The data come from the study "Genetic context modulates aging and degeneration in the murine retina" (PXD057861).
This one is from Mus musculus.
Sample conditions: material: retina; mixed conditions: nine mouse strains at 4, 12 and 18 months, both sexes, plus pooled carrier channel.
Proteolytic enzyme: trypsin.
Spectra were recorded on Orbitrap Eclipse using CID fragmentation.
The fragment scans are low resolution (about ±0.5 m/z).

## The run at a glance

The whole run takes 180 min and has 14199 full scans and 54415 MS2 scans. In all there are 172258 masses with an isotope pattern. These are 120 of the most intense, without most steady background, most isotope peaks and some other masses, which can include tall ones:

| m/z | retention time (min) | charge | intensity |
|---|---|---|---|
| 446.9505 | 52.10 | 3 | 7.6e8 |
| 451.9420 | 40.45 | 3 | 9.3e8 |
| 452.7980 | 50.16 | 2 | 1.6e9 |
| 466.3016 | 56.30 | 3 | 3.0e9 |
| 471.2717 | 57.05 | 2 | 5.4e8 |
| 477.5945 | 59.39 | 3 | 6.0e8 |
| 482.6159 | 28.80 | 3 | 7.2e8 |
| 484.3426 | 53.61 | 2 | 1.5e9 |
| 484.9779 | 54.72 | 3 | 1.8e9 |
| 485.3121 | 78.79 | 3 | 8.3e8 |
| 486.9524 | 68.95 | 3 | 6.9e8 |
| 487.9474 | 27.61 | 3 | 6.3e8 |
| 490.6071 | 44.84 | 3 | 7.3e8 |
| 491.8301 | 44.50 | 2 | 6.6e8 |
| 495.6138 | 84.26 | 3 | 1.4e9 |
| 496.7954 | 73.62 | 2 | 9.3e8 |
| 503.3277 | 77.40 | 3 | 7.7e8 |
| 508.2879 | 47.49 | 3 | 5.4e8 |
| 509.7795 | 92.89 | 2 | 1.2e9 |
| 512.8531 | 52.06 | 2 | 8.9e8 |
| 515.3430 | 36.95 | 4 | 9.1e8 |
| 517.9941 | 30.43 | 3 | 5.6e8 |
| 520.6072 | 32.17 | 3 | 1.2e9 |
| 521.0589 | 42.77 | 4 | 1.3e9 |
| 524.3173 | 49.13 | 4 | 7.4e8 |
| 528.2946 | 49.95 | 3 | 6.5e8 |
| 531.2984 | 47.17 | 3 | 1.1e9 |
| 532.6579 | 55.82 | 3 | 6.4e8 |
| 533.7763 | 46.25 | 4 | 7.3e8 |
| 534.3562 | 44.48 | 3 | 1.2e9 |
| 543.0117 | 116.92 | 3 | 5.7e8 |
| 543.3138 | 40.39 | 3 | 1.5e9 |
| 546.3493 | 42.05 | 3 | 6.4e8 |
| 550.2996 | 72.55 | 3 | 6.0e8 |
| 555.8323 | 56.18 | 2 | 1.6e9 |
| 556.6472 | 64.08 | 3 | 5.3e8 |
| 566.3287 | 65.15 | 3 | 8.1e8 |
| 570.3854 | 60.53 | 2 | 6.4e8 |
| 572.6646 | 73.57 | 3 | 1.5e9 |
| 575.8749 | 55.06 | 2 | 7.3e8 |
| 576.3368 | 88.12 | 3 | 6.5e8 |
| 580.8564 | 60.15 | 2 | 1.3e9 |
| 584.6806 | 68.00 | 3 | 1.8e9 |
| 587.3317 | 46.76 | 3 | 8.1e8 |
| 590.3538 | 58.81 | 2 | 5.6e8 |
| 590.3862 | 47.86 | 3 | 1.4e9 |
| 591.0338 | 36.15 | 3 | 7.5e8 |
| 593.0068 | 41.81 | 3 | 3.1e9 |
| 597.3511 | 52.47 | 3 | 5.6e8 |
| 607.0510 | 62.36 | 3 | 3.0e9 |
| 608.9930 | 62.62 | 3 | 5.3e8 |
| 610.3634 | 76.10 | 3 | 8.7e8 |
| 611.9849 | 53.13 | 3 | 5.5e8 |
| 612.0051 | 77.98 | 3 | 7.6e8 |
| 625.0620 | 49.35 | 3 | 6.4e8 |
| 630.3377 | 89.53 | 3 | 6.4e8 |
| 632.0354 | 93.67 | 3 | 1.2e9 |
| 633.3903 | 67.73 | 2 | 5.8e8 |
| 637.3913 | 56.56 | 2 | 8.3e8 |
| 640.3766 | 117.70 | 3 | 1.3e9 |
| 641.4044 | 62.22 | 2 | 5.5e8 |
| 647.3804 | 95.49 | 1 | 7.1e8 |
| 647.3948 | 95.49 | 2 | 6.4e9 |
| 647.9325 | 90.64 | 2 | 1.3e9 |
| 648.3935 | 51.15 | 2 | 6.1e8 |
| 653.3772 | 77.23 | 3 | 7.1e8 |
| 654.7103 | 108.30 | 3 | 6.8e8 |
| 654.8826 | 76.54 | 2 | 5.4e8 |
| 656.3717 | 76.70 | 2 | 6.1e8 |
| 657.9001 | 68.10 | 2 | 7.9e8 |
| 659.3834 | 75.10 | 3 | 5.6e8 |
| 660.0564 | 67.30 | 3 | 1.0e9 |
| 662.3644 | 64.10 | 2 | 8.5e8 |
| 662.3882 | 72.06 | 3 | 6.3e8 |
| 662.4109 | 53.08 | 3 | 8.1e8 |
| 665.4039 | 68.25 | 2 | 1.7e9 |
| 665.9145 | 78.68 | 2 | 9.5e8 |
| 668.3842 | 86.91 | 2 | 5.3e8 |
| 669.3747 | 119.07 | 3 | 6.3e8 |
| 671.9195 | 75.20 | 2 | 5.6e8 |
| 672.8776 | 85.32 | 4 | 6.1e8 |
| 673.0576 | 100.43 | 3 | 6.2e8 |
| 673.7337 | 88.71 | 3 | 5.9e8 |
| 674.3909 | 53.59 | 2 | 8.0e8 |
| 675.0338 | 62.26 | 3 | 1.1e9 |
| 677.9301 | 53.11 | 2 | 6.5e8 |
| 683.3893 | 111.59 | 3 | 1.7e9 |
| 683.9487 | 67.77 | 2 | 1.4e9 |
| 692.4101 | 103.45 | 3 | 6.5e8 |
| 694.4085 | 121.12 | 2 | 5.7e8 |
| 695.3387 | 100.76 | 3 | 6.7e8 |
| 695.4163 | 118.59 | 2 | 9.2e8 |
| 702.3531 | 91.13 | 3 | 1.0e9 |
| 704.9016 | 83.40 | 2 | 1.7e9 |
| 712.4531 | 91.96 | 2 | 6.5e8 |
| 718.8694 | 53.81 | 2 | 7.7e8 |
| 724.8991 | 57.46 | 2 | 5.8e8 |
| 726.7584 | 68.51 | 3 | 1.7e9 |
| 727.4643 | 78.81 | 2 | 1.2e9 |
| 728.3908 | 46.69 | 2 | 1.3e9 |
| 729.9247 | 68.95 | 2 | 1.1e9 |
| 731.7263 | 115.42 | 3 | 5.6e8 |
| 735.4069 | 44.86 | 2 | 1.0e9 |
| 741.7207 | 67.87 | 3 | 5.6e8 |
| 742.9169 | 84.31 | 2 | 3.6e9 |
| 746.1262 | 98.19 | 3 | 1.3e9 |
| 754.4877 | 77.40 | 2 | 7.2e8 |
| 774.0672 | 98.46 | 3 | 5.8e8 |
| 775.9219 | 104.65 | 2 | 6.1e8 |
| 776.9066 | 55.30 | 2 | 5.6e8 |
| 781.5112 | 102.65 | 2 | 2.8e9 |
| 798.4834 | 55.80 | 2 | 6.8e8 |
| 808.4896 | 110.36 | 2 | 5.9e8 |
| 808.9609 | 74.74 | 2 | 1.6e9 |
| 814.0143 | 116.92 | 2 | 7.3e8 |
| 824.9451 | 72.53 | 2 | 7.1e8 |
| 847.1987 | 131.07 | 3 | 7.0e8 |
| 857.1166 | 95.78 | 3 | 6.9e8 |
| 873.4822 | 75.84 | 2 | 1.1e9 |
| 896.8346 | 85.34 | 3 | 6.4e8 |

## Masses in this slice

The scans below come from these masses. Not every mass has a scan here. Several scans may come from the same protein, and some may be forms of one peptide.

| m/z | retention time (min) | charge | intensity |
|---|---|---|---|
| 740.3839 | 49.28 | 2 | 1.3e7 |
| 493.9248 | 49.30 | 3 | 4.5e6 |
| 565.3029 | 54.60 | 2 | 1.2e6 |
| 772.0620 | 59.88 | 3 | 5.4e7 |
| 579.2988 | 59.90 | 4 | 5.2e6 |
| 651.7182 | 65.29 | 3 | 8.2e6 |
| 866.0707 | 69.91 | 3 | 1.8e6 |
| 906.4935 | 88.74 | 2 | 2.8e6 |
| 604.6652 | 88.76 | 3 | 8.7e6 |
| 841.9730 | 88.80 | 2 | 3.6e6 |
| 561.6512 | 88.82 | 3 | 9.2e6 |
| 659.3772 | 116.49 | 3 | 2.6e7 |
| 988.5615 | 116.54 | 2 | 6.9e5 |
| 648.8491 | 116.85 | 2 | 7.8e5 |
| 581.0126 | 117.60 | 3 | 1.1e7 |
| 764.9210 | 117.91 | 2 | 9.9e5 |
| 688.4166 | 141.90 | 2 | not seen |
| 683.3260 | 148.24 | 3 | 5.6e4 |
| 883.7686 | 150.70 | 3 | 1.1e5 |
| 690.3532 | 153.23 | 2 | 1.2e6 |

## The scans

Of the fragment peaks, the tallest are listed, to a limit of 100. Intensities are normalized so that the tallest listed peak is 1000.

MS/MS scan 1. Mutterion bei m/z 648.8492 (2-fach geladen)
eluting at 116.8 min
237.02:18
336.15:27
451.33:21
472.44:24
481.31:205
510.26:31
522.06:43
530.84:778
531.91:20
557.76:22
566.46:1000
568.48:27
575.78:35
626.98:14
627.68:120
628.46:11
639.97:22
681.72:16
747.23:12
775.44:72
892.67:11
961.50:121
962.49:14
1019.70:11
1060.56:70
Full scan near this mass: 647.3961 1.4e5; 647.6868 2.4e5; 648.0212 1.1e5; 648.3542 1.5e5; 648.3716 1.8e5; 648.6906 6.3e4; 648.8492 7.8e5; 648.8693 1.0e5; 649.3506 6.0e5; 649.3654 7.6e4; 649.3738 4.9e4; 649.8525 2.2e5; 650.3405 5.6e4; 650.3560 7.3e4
Identified fragments:
* 237.02 = y2
* 336.15 = y3
* 639.97 = precursor-H2O^2+
* 775.44 = b5
* 961.50 = b6
* 962.49 = b6 isotope
* 1060.56 = b7
Likeliest peptide: [+304.2071]-VENGAWVAF (0.90)

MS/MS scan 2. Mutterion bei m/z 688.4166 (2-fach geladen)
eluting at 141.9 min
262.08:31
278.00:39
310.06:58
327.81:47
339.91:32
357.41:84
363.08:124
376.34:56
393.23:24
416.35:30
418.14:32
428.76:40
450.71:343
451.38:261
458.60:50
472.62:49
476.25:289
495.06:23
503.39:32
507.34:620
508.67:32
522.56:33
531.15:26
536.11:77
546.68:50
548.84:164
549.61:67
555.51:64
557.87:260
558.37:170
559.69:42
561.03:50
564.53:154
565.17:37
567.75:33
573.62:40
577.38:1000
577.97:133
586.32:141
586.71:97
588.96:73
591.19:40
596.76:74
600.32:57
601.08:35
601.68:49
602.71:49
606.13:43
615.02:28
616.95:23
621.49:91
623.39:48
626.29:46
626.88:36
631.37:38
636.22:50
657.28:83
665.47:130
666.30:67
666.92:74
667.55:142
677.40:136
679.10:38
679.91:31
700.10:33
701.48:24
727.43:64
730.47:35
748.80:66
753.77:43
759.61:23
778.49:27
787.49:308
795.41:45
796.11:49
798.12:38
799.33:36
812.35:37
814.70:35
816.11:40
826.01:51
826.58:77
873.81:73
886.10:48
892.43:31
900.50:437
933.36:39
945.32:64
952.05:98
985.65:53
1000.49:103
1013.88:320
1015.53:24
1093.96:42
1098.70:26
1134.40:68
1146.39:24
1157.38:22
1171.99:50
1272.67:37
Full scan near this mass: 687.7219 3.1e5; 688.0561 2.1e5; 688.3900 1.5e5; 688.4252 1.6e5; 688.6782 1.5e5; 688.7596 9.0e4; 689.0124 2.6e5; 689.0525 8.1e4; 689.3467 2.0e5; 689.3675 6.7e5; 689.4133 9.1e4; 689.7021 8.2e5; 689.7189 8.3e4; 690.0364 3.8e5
Identified fragments:
* 376.34 = b1
* 451.38 = y1
* 507.34 = b2
* 564.53 = y2
* 665.47 = b4
* 666.30 = b4 isotope
* 812.35 = b5
* 1000.49 = y6
Likeliest peptide: [+304.2071]-AMASFLK[+304.2071] (0.50); or another sequence or form (0.50)

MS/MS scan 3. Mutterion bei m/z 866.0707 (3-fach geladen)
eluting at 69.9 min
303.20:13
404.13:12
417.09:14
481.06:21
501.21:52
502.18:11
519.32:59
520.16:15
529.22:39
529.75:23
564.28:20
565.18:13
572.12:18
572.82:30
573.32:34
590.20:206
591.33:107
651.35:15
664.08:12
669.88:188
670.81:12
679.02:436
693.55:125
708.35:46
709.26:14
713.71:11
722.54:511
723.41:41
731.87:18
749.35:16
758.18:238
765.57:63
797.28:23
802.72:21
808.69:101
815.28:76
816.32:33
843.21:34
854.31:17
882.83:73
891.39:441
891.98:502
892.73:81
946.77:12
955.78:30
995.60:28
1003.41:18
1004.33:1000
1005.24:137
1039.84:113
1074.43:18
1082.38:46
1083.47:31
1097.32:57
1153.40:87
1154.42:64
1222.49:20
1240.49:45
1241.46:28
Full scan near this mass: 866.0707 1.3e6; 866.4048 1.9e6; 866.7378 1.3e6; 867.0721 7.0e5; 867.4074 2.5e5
Identified fragments:
* 404.13 = b3
* 501.21 = b4-H2O
* 502.18 = b4-H2O isotope
* 529.22 = y6^2+
* 572.82 = y7^2+
* 590.20 = b5
* 591.33 = b5 isotope
* 679.02 = y9^2+
* 693.55 = y17^3+
* 708.35 = y3
* 709.26 = y3 isotope
* 722.54 = y10^2+
* 758.18 = y11^2+
* 797.28 = b7-H2O
* 808.69 = y20^3+
* 815.28 = b7
* 816.32 = b7 isotope
* 891.39 = y14^2+
* 1004.33 = y16^2+
* 1039.84 = y17^2+
* 1082.38 = b10
* 1083.47 = b10 isotope
* 1153.40 = b11
* 1154.42 = b11 isotope
* 1222.49 = b12-H2O
* 1240.49 = b12
Likeliest peptide: [+42.0106]-METDAPQPGLASPDSPHDPC[+57.0215]K[+304.2071] (0.99)

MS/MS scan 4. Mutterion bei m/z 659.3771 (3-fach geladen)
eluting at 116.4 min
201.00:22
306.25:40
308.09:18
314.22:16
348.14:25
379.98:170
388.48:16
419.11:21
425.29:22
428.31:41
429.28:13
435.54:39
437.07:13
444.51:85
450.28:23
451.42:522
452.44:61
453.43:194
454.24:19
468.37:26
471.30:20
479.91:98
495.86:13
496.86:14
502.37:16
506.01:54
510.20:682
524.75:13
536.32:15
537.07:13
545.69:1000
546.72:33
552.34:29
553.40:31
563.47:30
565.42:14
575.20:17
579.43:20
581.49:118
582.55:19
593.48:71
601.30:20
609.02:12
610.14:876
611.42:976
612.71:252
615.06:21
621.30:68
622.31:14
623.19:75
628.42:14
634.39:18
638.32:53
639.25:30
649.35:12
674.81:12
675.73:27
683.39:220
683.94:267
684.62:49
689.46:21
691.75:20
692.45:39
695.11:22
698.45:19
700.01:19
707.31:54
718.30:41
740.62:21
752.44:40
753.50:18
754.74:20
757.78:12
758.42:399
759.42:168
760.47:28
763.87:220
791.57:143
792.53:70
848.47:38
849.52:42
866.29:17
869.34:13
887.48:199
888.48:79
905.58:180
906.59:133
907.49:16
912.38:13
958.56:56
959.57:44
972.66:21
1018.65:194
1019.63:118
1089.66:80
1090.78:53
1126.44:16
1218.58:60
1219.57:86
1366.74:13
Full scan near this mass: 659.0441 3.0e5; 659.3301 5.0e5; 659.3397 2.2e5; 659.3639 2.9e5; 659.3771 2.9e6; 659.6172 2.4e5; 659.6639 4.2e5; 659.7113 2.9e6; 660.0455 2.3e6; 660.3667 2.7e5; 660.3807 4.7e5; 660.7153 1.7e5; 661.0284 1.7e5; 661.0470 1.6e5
Identified fragments:
* 306.25 = y2^2+
* 379.98 = y3^2+
* 444.51 = y4^2+ or b6-H2O^2+
* 451.42 = y1
* 452.44 = y1 isotope
* 453.43 = b6^2+
* 468.37 = b1
* 479.91 = y5^2+
* 510.20 = b7^2+
* 545.69 = b8^2+
* 553.40 = a2
* 563.47 = b2-H2O
* 581.49 = b2
* 582.55 = b2 isotope
* 610.14 = b9^2+
* 611.42 = y2
* 683.39 = b10^2+
* 689.46 = y10-H2O^2+
* 758.42 = y3
* 759.42 = y3 isotope
* 763.87 = b11^2+
* 791.57 = b4
* 792.53 = b4 isotope
* 848.47 = b5
* 887.48 = y4
* 888.48 = y4 isotope
* 905.58 = b6
* 906.59 = b6 isotope
* 958.56 = y5
* 1018.65 = b7
* 1019.63 = b7 isotope
* 1089.66 = b8
* 1090.78 = b8 isotope
Likeliest peptide: [+304.2071]-YLPIGGLAEFC[+57.0215]K[+304.2071] (0.99)

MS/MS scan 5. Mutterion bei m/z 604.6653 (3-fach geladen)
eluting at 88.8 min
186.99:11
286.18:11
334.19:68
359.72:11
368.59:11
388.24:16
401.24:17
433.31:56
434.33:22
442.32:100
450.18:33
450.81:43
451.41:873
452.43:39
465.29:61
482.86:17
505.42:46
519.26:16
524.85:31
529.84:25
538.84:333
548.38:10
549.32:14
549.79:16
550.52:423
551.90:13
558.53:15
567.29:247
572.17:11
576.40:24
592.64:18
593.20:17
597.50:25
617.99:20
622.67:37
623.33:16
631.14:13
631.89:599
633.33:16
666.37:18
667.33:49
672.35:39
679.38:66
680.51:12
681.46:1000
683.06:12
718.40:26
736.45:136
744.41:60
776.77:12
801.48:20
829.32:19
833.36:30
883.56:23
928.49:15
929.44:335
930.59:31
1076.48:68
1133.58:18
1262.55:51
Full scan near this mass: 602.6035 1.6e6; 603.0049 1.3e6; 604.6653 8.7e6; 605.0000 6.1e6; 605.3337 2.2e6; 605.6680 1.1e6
Identified fragments:
* 442.32 = y5^2+
* 451.41 = y1
* 452.43 = y1 isotope
* 465.29 = b5^2+
* 529.84 = b6-H2O^2+
* 538.84 = b6^2+
* 550.52 = y2
* 567.29 = b7^2+
* 597.50 = b2
* 631.89 = b8^2+
* 672.35 = b9-H2O^2+
* 679.38 = y3
* 680.51 = y3 isotope
* 681.46 = b9^2+
* 718.40 = y4-H2O
* 736.45 = y4
* 744.41 = b3
* 801.48 = b4
* 883.56 = y5
* 929.44 = b5
* 930.59 = b5 isotope
* 1076.48 = b6
* 1133.58 = b7
* 1262.55 = b8
Likeliest peptide: [+304.2071]-EYFGQFGEVK[+304.2071] (0.99)

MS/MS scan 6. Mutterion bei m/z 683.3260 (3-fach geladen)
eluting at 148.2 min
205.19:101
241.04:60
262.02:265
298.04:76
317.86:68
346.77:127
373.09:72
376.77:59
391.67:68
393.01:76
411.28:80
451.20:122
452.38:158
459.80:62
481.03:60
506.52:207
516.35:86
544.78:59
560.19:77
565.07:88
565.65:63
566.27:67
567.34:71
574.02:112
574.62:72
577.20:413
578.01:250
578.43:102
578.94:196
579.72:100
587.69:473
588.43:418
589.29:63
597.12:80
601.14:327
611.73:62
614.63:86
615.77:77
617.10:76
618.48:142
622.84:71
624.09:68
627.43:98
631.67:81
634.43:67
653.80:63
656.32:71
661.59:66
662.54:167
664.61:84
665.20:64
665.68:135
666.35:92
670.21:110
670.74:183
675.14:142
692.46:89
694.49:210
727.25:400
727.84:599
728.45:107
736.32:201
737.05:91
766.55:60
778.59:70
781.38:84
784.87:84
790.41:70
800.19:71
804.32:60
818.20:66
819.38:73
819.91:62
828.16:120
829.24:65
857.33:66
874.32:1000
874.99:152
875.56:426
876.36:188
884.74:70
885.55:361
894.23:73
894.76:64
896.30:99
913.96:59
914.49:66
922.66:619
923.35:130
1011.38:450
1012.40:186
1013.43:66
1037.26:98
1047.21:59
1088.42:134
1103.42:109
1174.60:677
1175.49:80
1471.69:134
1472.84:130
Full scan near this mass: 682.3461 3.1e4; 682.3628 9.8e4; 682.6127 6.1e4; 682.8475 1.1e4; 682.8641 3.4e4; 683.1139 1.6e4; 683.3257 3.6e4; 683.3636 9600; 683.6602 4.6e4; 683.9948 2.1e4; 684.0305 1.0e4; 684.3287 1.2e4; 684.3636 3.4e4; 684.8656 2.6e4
Identified fragments:
* 205.19 = y1
* 262.02 = y2
* 393.01 = y3
* 452.38 = b1
* 577.20 = y5
* 587.69 = b7^2+
* 627.43 = b8-H2O^2+
* 666.35 = a3
* 670.74 = b9-H2O^2+
* 694.49 = b3
* 727.25 = b10-H2O^2+
* 736.32 = b10^2+
* 781.38 = b4
* 784.87 = b11^2+
* 819.38 = b12-H2O^2+
* 874.32 = y8
* 896.30 = b5
* 922.66 = b14^2+
* 1011.38 = b6
* 1012.40 = b6 isotope
* 1037.26 = y9
* 1174.60 = b7
* 1175.49 = b7 isotope
* 1471.69 = b10
* 1472.84 = b10 isotope
Likeliest peptide: [+304.2071]-FELSDDYPSLPSMGW (0.99)

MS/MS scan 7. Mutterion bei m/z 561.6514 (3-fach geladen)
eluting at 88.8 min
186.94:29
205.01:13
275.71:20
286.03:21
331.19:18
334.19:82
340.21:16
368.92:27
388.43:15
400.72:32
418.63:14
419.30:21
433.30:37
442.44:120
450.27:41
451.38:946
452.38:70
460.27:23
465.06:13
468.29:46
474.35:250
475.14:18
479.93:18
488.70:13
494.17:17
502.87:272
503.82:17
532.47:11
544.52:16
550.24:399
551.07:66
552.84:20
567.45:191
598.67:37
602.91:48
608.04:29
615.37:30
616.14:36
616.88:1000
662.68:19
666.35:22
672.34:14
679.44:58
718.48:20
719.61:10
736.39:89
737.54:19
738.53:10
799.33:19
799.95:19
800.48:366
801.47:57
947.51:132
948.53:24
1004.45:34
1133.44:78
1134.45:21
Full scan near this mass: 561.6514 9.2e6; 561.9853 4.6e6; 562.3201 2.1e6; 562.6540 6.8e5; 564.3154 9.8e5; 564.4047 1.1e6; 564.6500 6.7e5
Against scan 5, this peptide measures about 129.04 Da lighter. Recurring here: scan 5's y1, y2, y3, y4 and y5^2+. Shifted by that mass, divided by the ion's charge: scan 5's b2 to 468.29 (b1 here), b3 to 615.37 (b2 here), b5 to 800.48 (b4 here), b5^2+ to 400.72 (b4^2+ here), b6 to 947.51 (b5 here).
Identified fragments:
* 368.92 = y4^2+
* 400.72 = b4^2+
* 442.44 = y5^2+
* 451.38 = y1
* 452.38 = y1 isotope
* 468.29 = b1
* 474.35 = b5^2+
* 502.87 = b6^2+
* 550.24 = y2
* 551.07 = y2 isotope
* 567.45 = b7^2+
* 615.37 = b2
* 616.88 = b8^2+
* 679.44 = y3
* 736.39 = y4
* 737.54 = y4 isotope
* 800.48 = b4
* 801.47 = b4 isotope
* 947.51 = b5
* 948.53 = b5 isotope
* 1004.45 = b6
* 1133.44 = b7
* 1134.45 = b7 isotope
Likeliest peptide: [+304.2071]-YFGQFGEVK[+304.2071] (0.99)

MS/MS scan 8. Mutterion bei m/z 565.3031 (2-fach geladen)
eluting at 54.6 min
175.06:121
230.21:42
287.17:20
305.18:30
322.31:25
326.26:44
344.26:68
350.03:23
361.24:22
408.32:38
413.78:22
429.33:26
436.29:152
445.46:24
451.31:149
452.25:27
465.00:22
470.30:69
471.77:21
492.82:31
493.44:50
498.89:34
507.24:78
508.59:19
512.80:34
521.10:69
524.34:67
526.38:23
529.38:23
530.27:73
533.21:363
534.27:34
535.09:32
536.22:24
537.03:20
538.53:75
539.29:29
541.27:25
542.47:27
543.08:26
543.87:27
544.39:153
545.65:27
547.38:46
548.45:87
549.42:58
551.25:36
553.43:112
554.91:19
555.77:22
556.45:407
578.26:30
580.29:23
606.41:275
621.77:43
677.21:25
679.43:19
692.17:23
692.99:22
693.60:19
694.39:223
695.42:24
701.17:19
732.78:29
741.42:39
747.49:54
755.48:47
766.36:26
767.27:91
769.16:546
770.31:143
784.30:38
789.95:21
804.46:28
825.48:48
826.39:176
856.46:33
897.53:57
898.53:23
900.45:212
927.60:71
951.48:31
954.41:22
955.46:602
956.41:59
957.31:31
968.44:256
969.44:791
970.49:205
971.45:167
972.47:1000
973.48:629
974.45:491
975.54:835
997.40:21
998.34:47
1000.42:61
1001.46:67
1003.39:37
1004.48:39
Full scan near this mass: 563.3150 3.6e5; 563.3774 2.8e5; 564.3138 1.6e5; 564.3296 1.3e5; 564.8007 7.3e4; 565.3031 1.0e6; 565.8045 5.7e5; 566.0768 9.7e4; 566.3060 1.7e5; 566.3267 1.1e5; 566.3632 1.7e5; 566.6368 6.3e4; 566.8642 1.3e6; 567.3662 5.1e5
Identified fragments:
* 175.06 = y1
* 361.24 = y3
* 408.32 = a1
* 436.29 = b1
* 507.24 = y4-NH3
* 524.34 = y4
* 556.45 = precursor-H2O^2+
* 578.26 = a3
* 606.41 = b3
* 694.39 = y6
* 695.42 = y6 isotope
* 769.16 = b4
* 770.31 = b4 isotope
* 826.39 = b5
* 955.46 = b6
* 956.41 = b6 isotope
Likeliest peptide: [+304.2071]-MGLYGER (0.98)

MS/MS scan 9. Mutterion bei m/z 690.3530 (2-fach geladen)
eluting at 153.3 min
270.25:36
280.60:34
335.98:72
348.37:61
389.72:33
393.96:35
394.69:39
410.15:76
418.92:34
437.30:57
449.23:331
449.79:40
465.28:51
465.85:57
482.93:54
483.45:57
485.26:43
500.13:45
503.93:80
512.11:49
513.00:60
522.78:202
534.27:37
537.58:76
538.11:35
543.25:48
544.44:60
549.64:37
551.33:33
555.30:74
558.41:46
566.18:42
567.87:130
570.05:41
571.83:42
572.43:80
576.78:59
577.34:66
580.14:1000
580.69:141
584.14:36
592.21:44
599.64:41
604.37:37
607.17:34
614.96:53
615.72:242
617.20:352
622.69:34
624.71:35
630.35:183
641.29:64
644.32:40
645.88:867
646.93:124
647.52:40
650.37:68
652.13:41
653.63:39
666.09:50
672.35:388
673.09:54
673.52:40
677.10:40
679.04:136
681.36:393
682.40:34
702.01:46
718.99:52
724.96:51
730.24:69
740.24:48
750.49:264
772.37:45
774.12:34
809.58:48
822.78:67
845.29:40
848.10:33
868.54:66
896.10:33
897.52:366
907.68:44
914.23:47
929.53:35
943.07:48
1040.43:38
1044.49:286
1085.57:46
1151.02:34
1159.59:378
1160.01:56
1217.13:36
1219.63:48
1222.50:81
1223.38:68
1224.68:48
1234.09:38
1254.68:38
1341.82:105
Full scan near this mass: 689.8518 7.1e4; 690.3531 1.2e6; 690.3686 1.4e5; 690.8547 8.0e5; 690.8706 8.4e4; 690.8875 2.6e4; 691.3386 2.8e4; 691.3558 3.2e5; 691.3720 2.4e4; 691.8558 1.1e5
Identified fragments:
* 335.98 = y3
* 630.35 = y5
* 681.36 = precursor-H2O^2+
* 750.49 = b4
* 897.52 = b5
* 1044.49 = b6
* 1159.59 = b7
Likeliest peptide: [+304.2071]-NLFAFFDMA (0.99)

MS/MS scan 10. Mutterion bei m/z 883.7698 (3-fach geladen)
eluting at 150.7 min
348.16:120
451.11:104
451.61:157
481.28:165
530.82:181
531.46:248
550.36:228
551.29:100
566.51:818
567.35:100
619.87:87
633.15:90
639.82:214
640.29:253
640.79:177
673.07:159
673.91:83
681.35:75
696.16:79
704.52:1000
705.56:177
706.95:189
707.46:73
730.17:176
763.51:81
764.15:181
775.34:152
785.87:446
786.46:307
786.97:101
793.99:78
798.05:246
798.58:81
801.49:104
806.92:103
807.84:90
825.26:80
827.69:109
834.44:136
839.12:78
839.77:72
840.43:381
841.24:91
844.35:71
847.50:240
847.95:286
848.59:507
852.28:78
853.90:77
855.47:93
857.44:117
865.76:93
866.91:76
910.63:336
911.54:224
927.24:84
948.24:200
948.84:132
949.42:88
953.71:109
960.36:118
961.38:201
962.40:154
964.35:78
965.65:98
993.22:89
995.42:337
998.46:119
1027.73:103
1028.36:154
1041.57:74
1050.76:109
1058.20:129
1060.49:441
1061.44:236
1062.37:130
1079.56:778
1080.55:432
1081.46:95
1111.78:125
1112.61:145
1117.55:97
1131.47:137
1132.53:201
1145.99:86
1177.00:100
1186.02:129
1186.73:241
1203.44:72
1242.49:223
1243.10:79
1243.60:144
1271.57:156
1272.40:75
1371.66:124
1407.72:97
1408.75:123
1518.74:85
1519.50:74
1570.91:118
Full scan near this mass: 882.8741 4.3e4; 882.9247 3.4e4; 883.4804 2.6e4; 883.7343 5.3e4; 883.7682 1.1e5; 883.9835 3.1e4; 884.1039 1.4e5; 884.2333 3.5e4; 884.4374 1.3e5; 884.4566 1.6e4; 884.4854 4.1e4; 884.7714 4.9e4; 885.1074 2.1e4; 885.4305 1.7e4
Relative to scan 1, this peptide measures about 1352.60 Da heavier. Recurring here: that scan's b5, b6 and b7.
Identified fragments:
* 566.51 = b8^2+
* 704.52 = b10^2+
* 775.34 = b5
* 785.87 = b11^2+
* 834.44 = b12^2+
* 961.38 = b6
* 962.40 = b6 isotope
* 965.65 = b14^2+
* 1058.20 = b16^2+
* 1060.49 = b7
* 1061.44 = b7 isotope
* 1079.56 = y9
* 1080.55 = y9 isotope
* 1131.47 = b8
* 1186.02 = b18^2+
* 1242.49 = y10
* 1371.66 = y11
* 1407.72 = b10
* 1518.74 = y12
* 1570.91 = b11
Likeliest peptide: [+304.2071]-VENGAWVAFEYPDFQGQQFI (0.90)

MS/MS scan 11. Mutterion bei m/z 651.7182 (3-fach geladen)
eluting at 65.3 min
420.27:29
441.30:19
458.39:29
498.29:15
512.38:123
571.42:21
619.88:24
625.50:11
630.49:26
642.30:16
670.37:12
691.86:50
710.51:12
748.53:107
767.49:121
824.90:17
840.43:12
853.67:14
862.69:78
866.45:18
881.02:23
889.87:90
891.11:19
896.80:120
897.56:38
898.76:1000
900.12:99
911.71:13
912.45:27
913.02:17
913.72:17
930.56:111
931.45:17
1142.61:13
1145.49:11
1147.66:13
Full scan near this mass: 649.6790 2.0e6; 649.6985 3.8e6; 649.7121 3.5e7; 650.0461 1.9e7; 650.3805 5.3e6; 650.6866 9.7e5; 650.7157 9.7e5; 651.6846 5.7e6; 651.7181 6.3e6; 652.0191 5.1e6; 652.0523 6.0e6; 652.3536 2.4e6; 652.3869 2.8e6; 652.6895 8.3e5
Identified fragments:
* 420.27 = b1
* 458.39 = y4
* 512.38 = b4^2+ or y11^3+
* 571.42 = y5
* 691.86 = b7^2+
* 748.53 = b8^2+
* 767.49 = y11^2+
* 881.02 = b11-H2O^2+
* 889.87 = b11^2+
* 912.45 = y8-H2O
* 930.56 = y8
* 931.45 = y8 isotope
Likeliest peptide: [+304.2071]-DNGK[+304.2071]PYVLPSVR (0.99)

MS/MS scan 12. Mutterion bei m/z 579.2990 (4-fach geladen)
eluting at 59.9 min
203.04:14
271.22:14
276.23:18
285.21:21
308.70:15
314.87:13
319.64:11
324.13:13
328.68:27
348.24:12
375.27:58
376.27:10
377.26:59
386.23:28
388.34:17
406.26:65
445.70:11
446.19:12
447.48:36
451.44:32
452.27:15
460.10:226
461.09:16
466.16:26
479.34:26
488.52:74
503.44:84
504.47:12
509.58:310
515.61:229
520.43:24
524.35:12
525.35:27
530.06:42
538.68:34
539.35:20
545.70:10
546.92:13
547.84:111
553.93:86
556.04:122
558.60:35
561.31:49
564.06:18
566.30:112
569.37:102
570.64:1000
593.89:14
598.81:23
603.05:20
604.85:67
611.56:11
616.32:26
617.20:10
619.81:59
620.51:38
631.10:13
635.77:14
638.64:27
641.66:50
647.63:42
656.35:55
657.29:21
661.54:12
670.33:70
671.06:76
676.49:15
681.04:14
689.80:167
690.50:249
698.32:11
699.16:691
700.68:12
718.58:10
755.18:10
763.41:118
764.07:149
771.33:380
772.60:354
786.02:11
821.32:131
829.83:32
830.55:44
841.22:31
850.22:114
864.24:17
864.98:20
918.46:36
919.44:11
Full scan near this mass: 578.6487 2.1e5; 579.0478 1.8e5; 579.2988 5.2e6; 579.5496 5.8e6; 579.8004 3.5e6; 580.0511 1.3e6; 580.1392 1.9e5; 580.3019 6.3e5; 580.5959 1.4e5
Identified fragments:
* 375.27 = y3
* 376.27 = y3 isotope
* 406.26 = b1
* 503.44 = y4
* 504.47 = y4 isotope
* 515.61 = y14^3+
* 520.43 = y9^2+
* 553.93 = y15^3+
* 556.04 = y10^2+
* 569.37 = b2
* 616.32 = y5
* 617.20 = y5 isotope
* 619.81 = y11^2+
* 656.35 = b3
* 657.29 = b3 isotope
* 689.80 = y13-H2O^2+
* 699.16 = y13^2+
* 763.41 = y14-H2O^2+
* 771.33 = b4
* 772.60 = y14^2+
* 850.22 = b13^2+
* 918.46 = b5
* 919.44 = b5 isotope
Likeliest peptide: [+304.2071]-TYSDFGTQAHTGQLQSIR (0.99)

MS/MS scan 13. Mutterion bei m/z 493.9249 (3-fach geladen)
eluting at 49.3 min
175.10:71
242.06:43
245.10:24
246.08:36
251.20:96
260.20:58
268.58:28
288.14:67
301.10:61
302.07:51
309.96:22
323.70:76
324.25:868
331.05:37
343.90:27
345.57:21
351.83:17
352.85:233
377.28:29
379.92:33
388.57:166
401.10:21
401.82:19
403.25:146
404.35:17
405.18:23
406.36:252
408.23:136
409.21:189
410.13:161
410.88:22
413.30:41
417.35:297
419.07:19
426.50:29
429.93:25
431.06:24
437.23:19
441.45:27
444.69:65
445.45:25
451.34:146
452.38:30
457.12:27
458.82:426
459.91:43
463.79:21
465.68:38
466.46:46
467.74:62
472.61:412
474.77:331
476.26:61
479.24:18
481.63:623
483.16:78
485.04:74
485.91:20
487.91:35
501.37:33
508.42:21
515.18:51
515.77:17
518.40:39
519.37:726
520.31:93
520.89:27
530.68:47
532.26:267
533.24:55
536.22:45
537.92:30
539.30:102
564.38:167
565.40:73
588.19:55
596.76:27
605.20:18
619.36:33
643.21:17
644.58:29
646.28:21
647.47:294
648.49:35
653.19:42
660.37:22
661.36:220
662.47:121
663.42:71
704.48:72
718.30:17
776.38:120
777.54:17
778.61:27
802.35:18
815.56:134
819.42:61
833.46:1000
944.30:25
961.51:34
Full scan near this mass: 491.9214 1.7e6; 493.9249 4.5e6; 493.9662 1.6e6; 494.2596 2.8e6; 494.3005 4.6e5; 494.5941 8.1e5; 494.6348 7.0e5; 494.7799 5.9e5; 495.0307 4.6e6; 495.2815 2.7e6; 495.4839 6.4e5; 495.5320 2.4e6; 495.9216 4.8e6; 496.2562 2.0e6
Identified fragments:
* 175.10 = y1
* 288.14 = y2
* 324.25 = b3^2+
* 352.85 = b4^2+
* 388.57 = y6^2+
* 403.25 = y3
* 404.35 = y3 isotope
* 406.36 = b1
* 408.23 = y7-H2O^2+
* 417.35 = y7^2+
* 474.77 = b6^2+
* 481.63 = y8^2+
* 501.37 = b2-H2O
* 519.37 = b2
* 520.31 = b2 isotope
* 532.26 = y4
* 533.24 = y4 isotope
* 539.30 = b7^2+
* 647.47 = b3
* 648.49 = b3 isotope
* 661.36 = y5
* 662.47 = y5 isotope
* 704.48 = b4
* 776.38 = y6
* 777.54 = y6 isotope
* 819.42 = b5
* 833.46 = y7
* 961.51 = y8
Likeliest peptide: [+304.2071]-TIQGDEEDLR (0.99)

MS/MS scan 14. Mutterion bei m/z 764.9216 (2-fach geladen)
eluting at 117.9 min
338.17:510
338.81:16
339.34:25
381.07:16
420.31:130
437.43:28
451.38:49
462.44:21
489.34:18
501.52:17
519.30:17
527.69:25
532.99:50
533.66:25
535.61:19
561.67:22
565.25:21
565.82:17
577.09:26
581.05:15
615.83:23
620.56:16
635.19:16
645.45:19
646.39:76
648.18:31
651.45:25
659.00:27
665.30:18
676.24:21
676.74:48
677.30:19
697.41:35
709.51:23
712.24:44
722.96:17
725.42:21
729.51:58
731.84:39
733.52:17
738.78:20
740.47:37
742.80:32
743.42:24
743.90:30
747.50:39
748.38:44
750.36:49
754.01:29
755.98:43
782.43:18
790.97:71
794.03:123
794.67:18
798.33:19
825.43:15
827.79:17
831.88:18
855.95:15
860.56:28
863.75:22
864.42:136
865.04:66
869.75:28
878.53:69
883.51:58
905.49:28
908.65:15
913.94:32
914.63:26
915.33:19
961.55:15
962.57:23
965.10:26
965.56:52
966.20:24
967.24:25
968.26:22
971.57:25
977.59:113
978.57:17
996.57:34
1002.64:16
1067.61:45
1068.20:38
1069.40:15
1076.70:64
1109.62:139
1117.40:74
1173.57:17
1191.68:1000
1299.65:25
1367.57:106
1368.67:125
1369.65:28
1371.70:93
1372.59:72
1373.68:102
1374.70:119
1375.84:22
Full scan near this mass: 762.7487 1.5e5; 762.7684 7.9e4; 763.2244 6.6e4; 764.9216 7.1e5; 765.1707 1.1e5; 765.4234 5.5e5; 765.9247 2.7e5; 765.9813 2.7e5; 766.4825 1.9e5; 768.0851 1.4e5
Identified fragments:
* 338.17 = y2
* 420.31 = b1
* 646.39 = b3
* 651.45 = y5
* 729.51 = b4-H2O
* 747.50 = b4
* 755.98 = precursor-H2O^2+
* 860.56 = b5-H2O
* 878.53 = b5
* 883.51 = y7
* 977.59 = b6
* 996.57 = y8
* 1076.70 = b7
* 1109.62 = y9
* 1191.68 = b8
Likeliest peptide: [+304.2071]-DLLTMVVDYR (0.99)

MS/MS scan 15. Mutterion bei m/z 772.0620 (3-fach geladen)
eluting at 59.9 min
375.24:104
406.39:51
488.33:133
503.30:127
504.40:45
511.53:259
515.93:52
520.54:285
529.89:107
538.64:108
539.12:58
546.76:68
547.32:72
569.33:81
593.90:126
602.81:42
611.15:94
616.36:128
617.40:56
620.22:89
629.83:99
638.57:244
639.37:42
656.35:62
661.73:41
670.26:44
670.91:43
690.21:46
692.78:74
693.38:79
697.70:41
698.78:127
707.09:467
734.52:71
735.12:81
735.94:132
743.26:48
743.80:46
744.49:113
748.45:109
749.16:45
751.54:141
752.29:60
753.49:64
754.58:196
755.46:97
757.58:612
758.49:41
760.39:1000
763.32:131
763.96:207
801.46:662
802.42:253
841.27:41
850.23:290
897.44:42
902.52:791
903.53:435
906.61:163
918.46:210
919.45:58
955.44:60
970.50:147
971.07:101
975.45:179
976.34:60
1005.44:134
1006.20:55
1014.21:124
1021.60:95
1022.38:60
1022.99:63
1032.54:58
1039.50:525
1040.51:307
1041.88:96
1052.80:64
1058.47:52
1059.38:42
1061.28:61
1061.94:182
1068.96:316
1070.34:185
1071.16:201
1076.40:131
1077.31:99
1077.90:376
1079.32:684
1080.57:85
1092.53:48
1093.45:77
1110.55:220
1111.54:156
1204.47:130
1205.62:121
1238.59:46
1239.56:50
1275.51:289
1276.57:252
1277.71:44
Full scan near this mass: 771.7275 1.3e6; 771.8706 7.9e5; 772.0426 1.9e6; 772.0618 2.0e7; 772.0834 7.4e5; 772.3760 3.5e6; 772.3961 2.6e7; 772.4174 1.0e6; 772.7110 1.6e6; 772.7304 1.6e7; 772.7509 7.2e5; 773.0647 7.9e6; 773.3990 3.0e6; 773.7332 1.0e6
Same neutral mass as scan 12, at another charge and at about the same time. Recurring here: that scan's b2, b3, b5, b13^2+, y3, y4, y5 and y9^2+.
Identified fragments:
* 375.24 = y3
* 503.30 = y4
* 504.40 = y4 isotope
* 520.54 = y9^2+
* 569.33 = b2
* 616.36 = y5
* 617.40 = y5 isotope
* 638.57 = b9^2+
* 656.35 = b3
* 670.26 = y12^2+
* 707.09 = b10^2+
* 744.49 = y6
* 748.45 = b11-H2O^2+
* 757.58 = b11^2+
* 801.46 = y7
* 802.42 = y7 isotope
* 850.23 = b13^2+
* 902.52 = y8
* 903.53 = y8 isotope
* 906.61 = b14^2+
* 918.46 = b5
* 919.45 = b5 isotope
* 970.50 = b15^2+
* 975.45 = b6
* 976.34 = b6 isotope
* 1014.21 = b16^2+
* 1039.50 = y9
* 1040.51 = y9 isotope
* 1058.47 = b7-H2O
* 1059.38 = b7-H2O isotope
* 1092.53 = y10-H2O
* 1110.55 = y10
* 1111.54 = y10 isotope
* 1204.47 = b8
* 1205.62 = b8 isotope
* 1238.59 = y11
* 1275.51 = b9
* 1276.57 = b9 isotope
Likeliest peptide: [+304.2071]-TYSDFGTQAHTGQLQSIR (0.99)

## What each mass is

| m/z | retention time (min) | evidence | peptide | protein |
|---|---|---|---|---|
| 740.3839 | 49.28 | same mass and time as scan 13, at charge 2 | [+304.2071]-TIQGDEEDLR | Napa |
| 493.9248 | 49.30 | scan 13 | [+304.2071]-TIQGDEEDLR | Napa |
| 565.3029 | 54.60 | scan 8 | [+304.2071]-MGLYGER | Got2 |
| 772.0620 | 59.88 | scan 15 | [+304.2071]-TYSDFGTQAHTGQLQSIR | Cryba2 |
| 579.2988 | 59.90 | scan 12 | [+304.2071]-TYSDFGTQAHTGQLQSIR | Cryba2 |
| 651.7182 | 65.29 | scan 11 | [+304.2071]-DNGK[+304.2071]PYVLPSVR | Got2 |
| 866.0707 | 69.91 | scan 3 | [+42.0106]-METDAPQPGLASPDSPHDPC[+57.0215]K[+304.2071] | Msi1 |
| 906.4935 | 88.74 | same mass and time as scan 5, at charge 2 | [+304.2071]-EYFGQFGEVK[+304.2071] | Msi1 |
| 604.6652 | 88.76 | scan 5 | [+304.2071]-EYFGQFGEVK[+304.2071] | Msi1 |
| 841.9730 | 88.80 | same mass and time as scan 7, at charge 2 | [+304.2071]-YFGQFGEVK[+304.2071] | Msi1 |
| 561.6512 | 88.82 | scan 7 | [+304.2071]-YFGQFGEVK[+304.2071] | Msi1 |
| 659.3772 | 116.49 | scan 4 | [+304.2071]-YLPIGGLAEFC[+57.0215]K[+304.2071] | Got2 |
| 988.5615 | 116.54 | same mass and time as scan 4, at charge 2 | [+304.2071]-YLPIGGLAEFC[+57.0215]K[+304.2071] | Got2 |
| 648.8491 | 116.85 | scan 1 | [+304.2071]-VENGAWVAF | Cryba2 |
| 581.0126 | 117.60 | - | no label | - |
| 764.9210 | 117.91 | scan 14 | [+304.2071]-DLLTMVVDYR | Pea15 |
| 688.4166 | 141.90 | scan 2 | [+304.2071]-AMASFLK[+304.2071] (uncertain) | Acot1 (or a close relative), if the peptide is right |
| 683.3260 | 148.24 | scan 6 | [+304.2071]-FELSDDYPSLPSMGW | Cryba2 |
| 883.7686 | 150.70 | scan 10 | [+304.2071]-VENGAWVAFEYPDFQGQQFI | Cryba2 |
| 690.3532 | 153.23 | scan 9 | [+304.2071]-NLFAFFDMA | Got2 |

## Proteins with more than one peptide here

- Scans 1, 6, 10, 12 and 15: 4 peptides of Beta-crystallin A2 (Cryba2, Q9JJV1). These scans cover residues 50-69, 121-135 and 176-193 of its 197 residues.
- Scans 3, 5 and 7: 3 peptides of RNA-binding protein Musashi homolog 1 (Msi1, Q61474). These scans cover residues 1-21 and 38-47 of its 362 residues.
- Scans 4, 8, 9 and 11: 4 peptides of Aspartate aminotransferase, mitochondrial (Got2, P05202). These scans cover residues 70-81, 96-107, 237-245 and 281-287 of its 430 residues.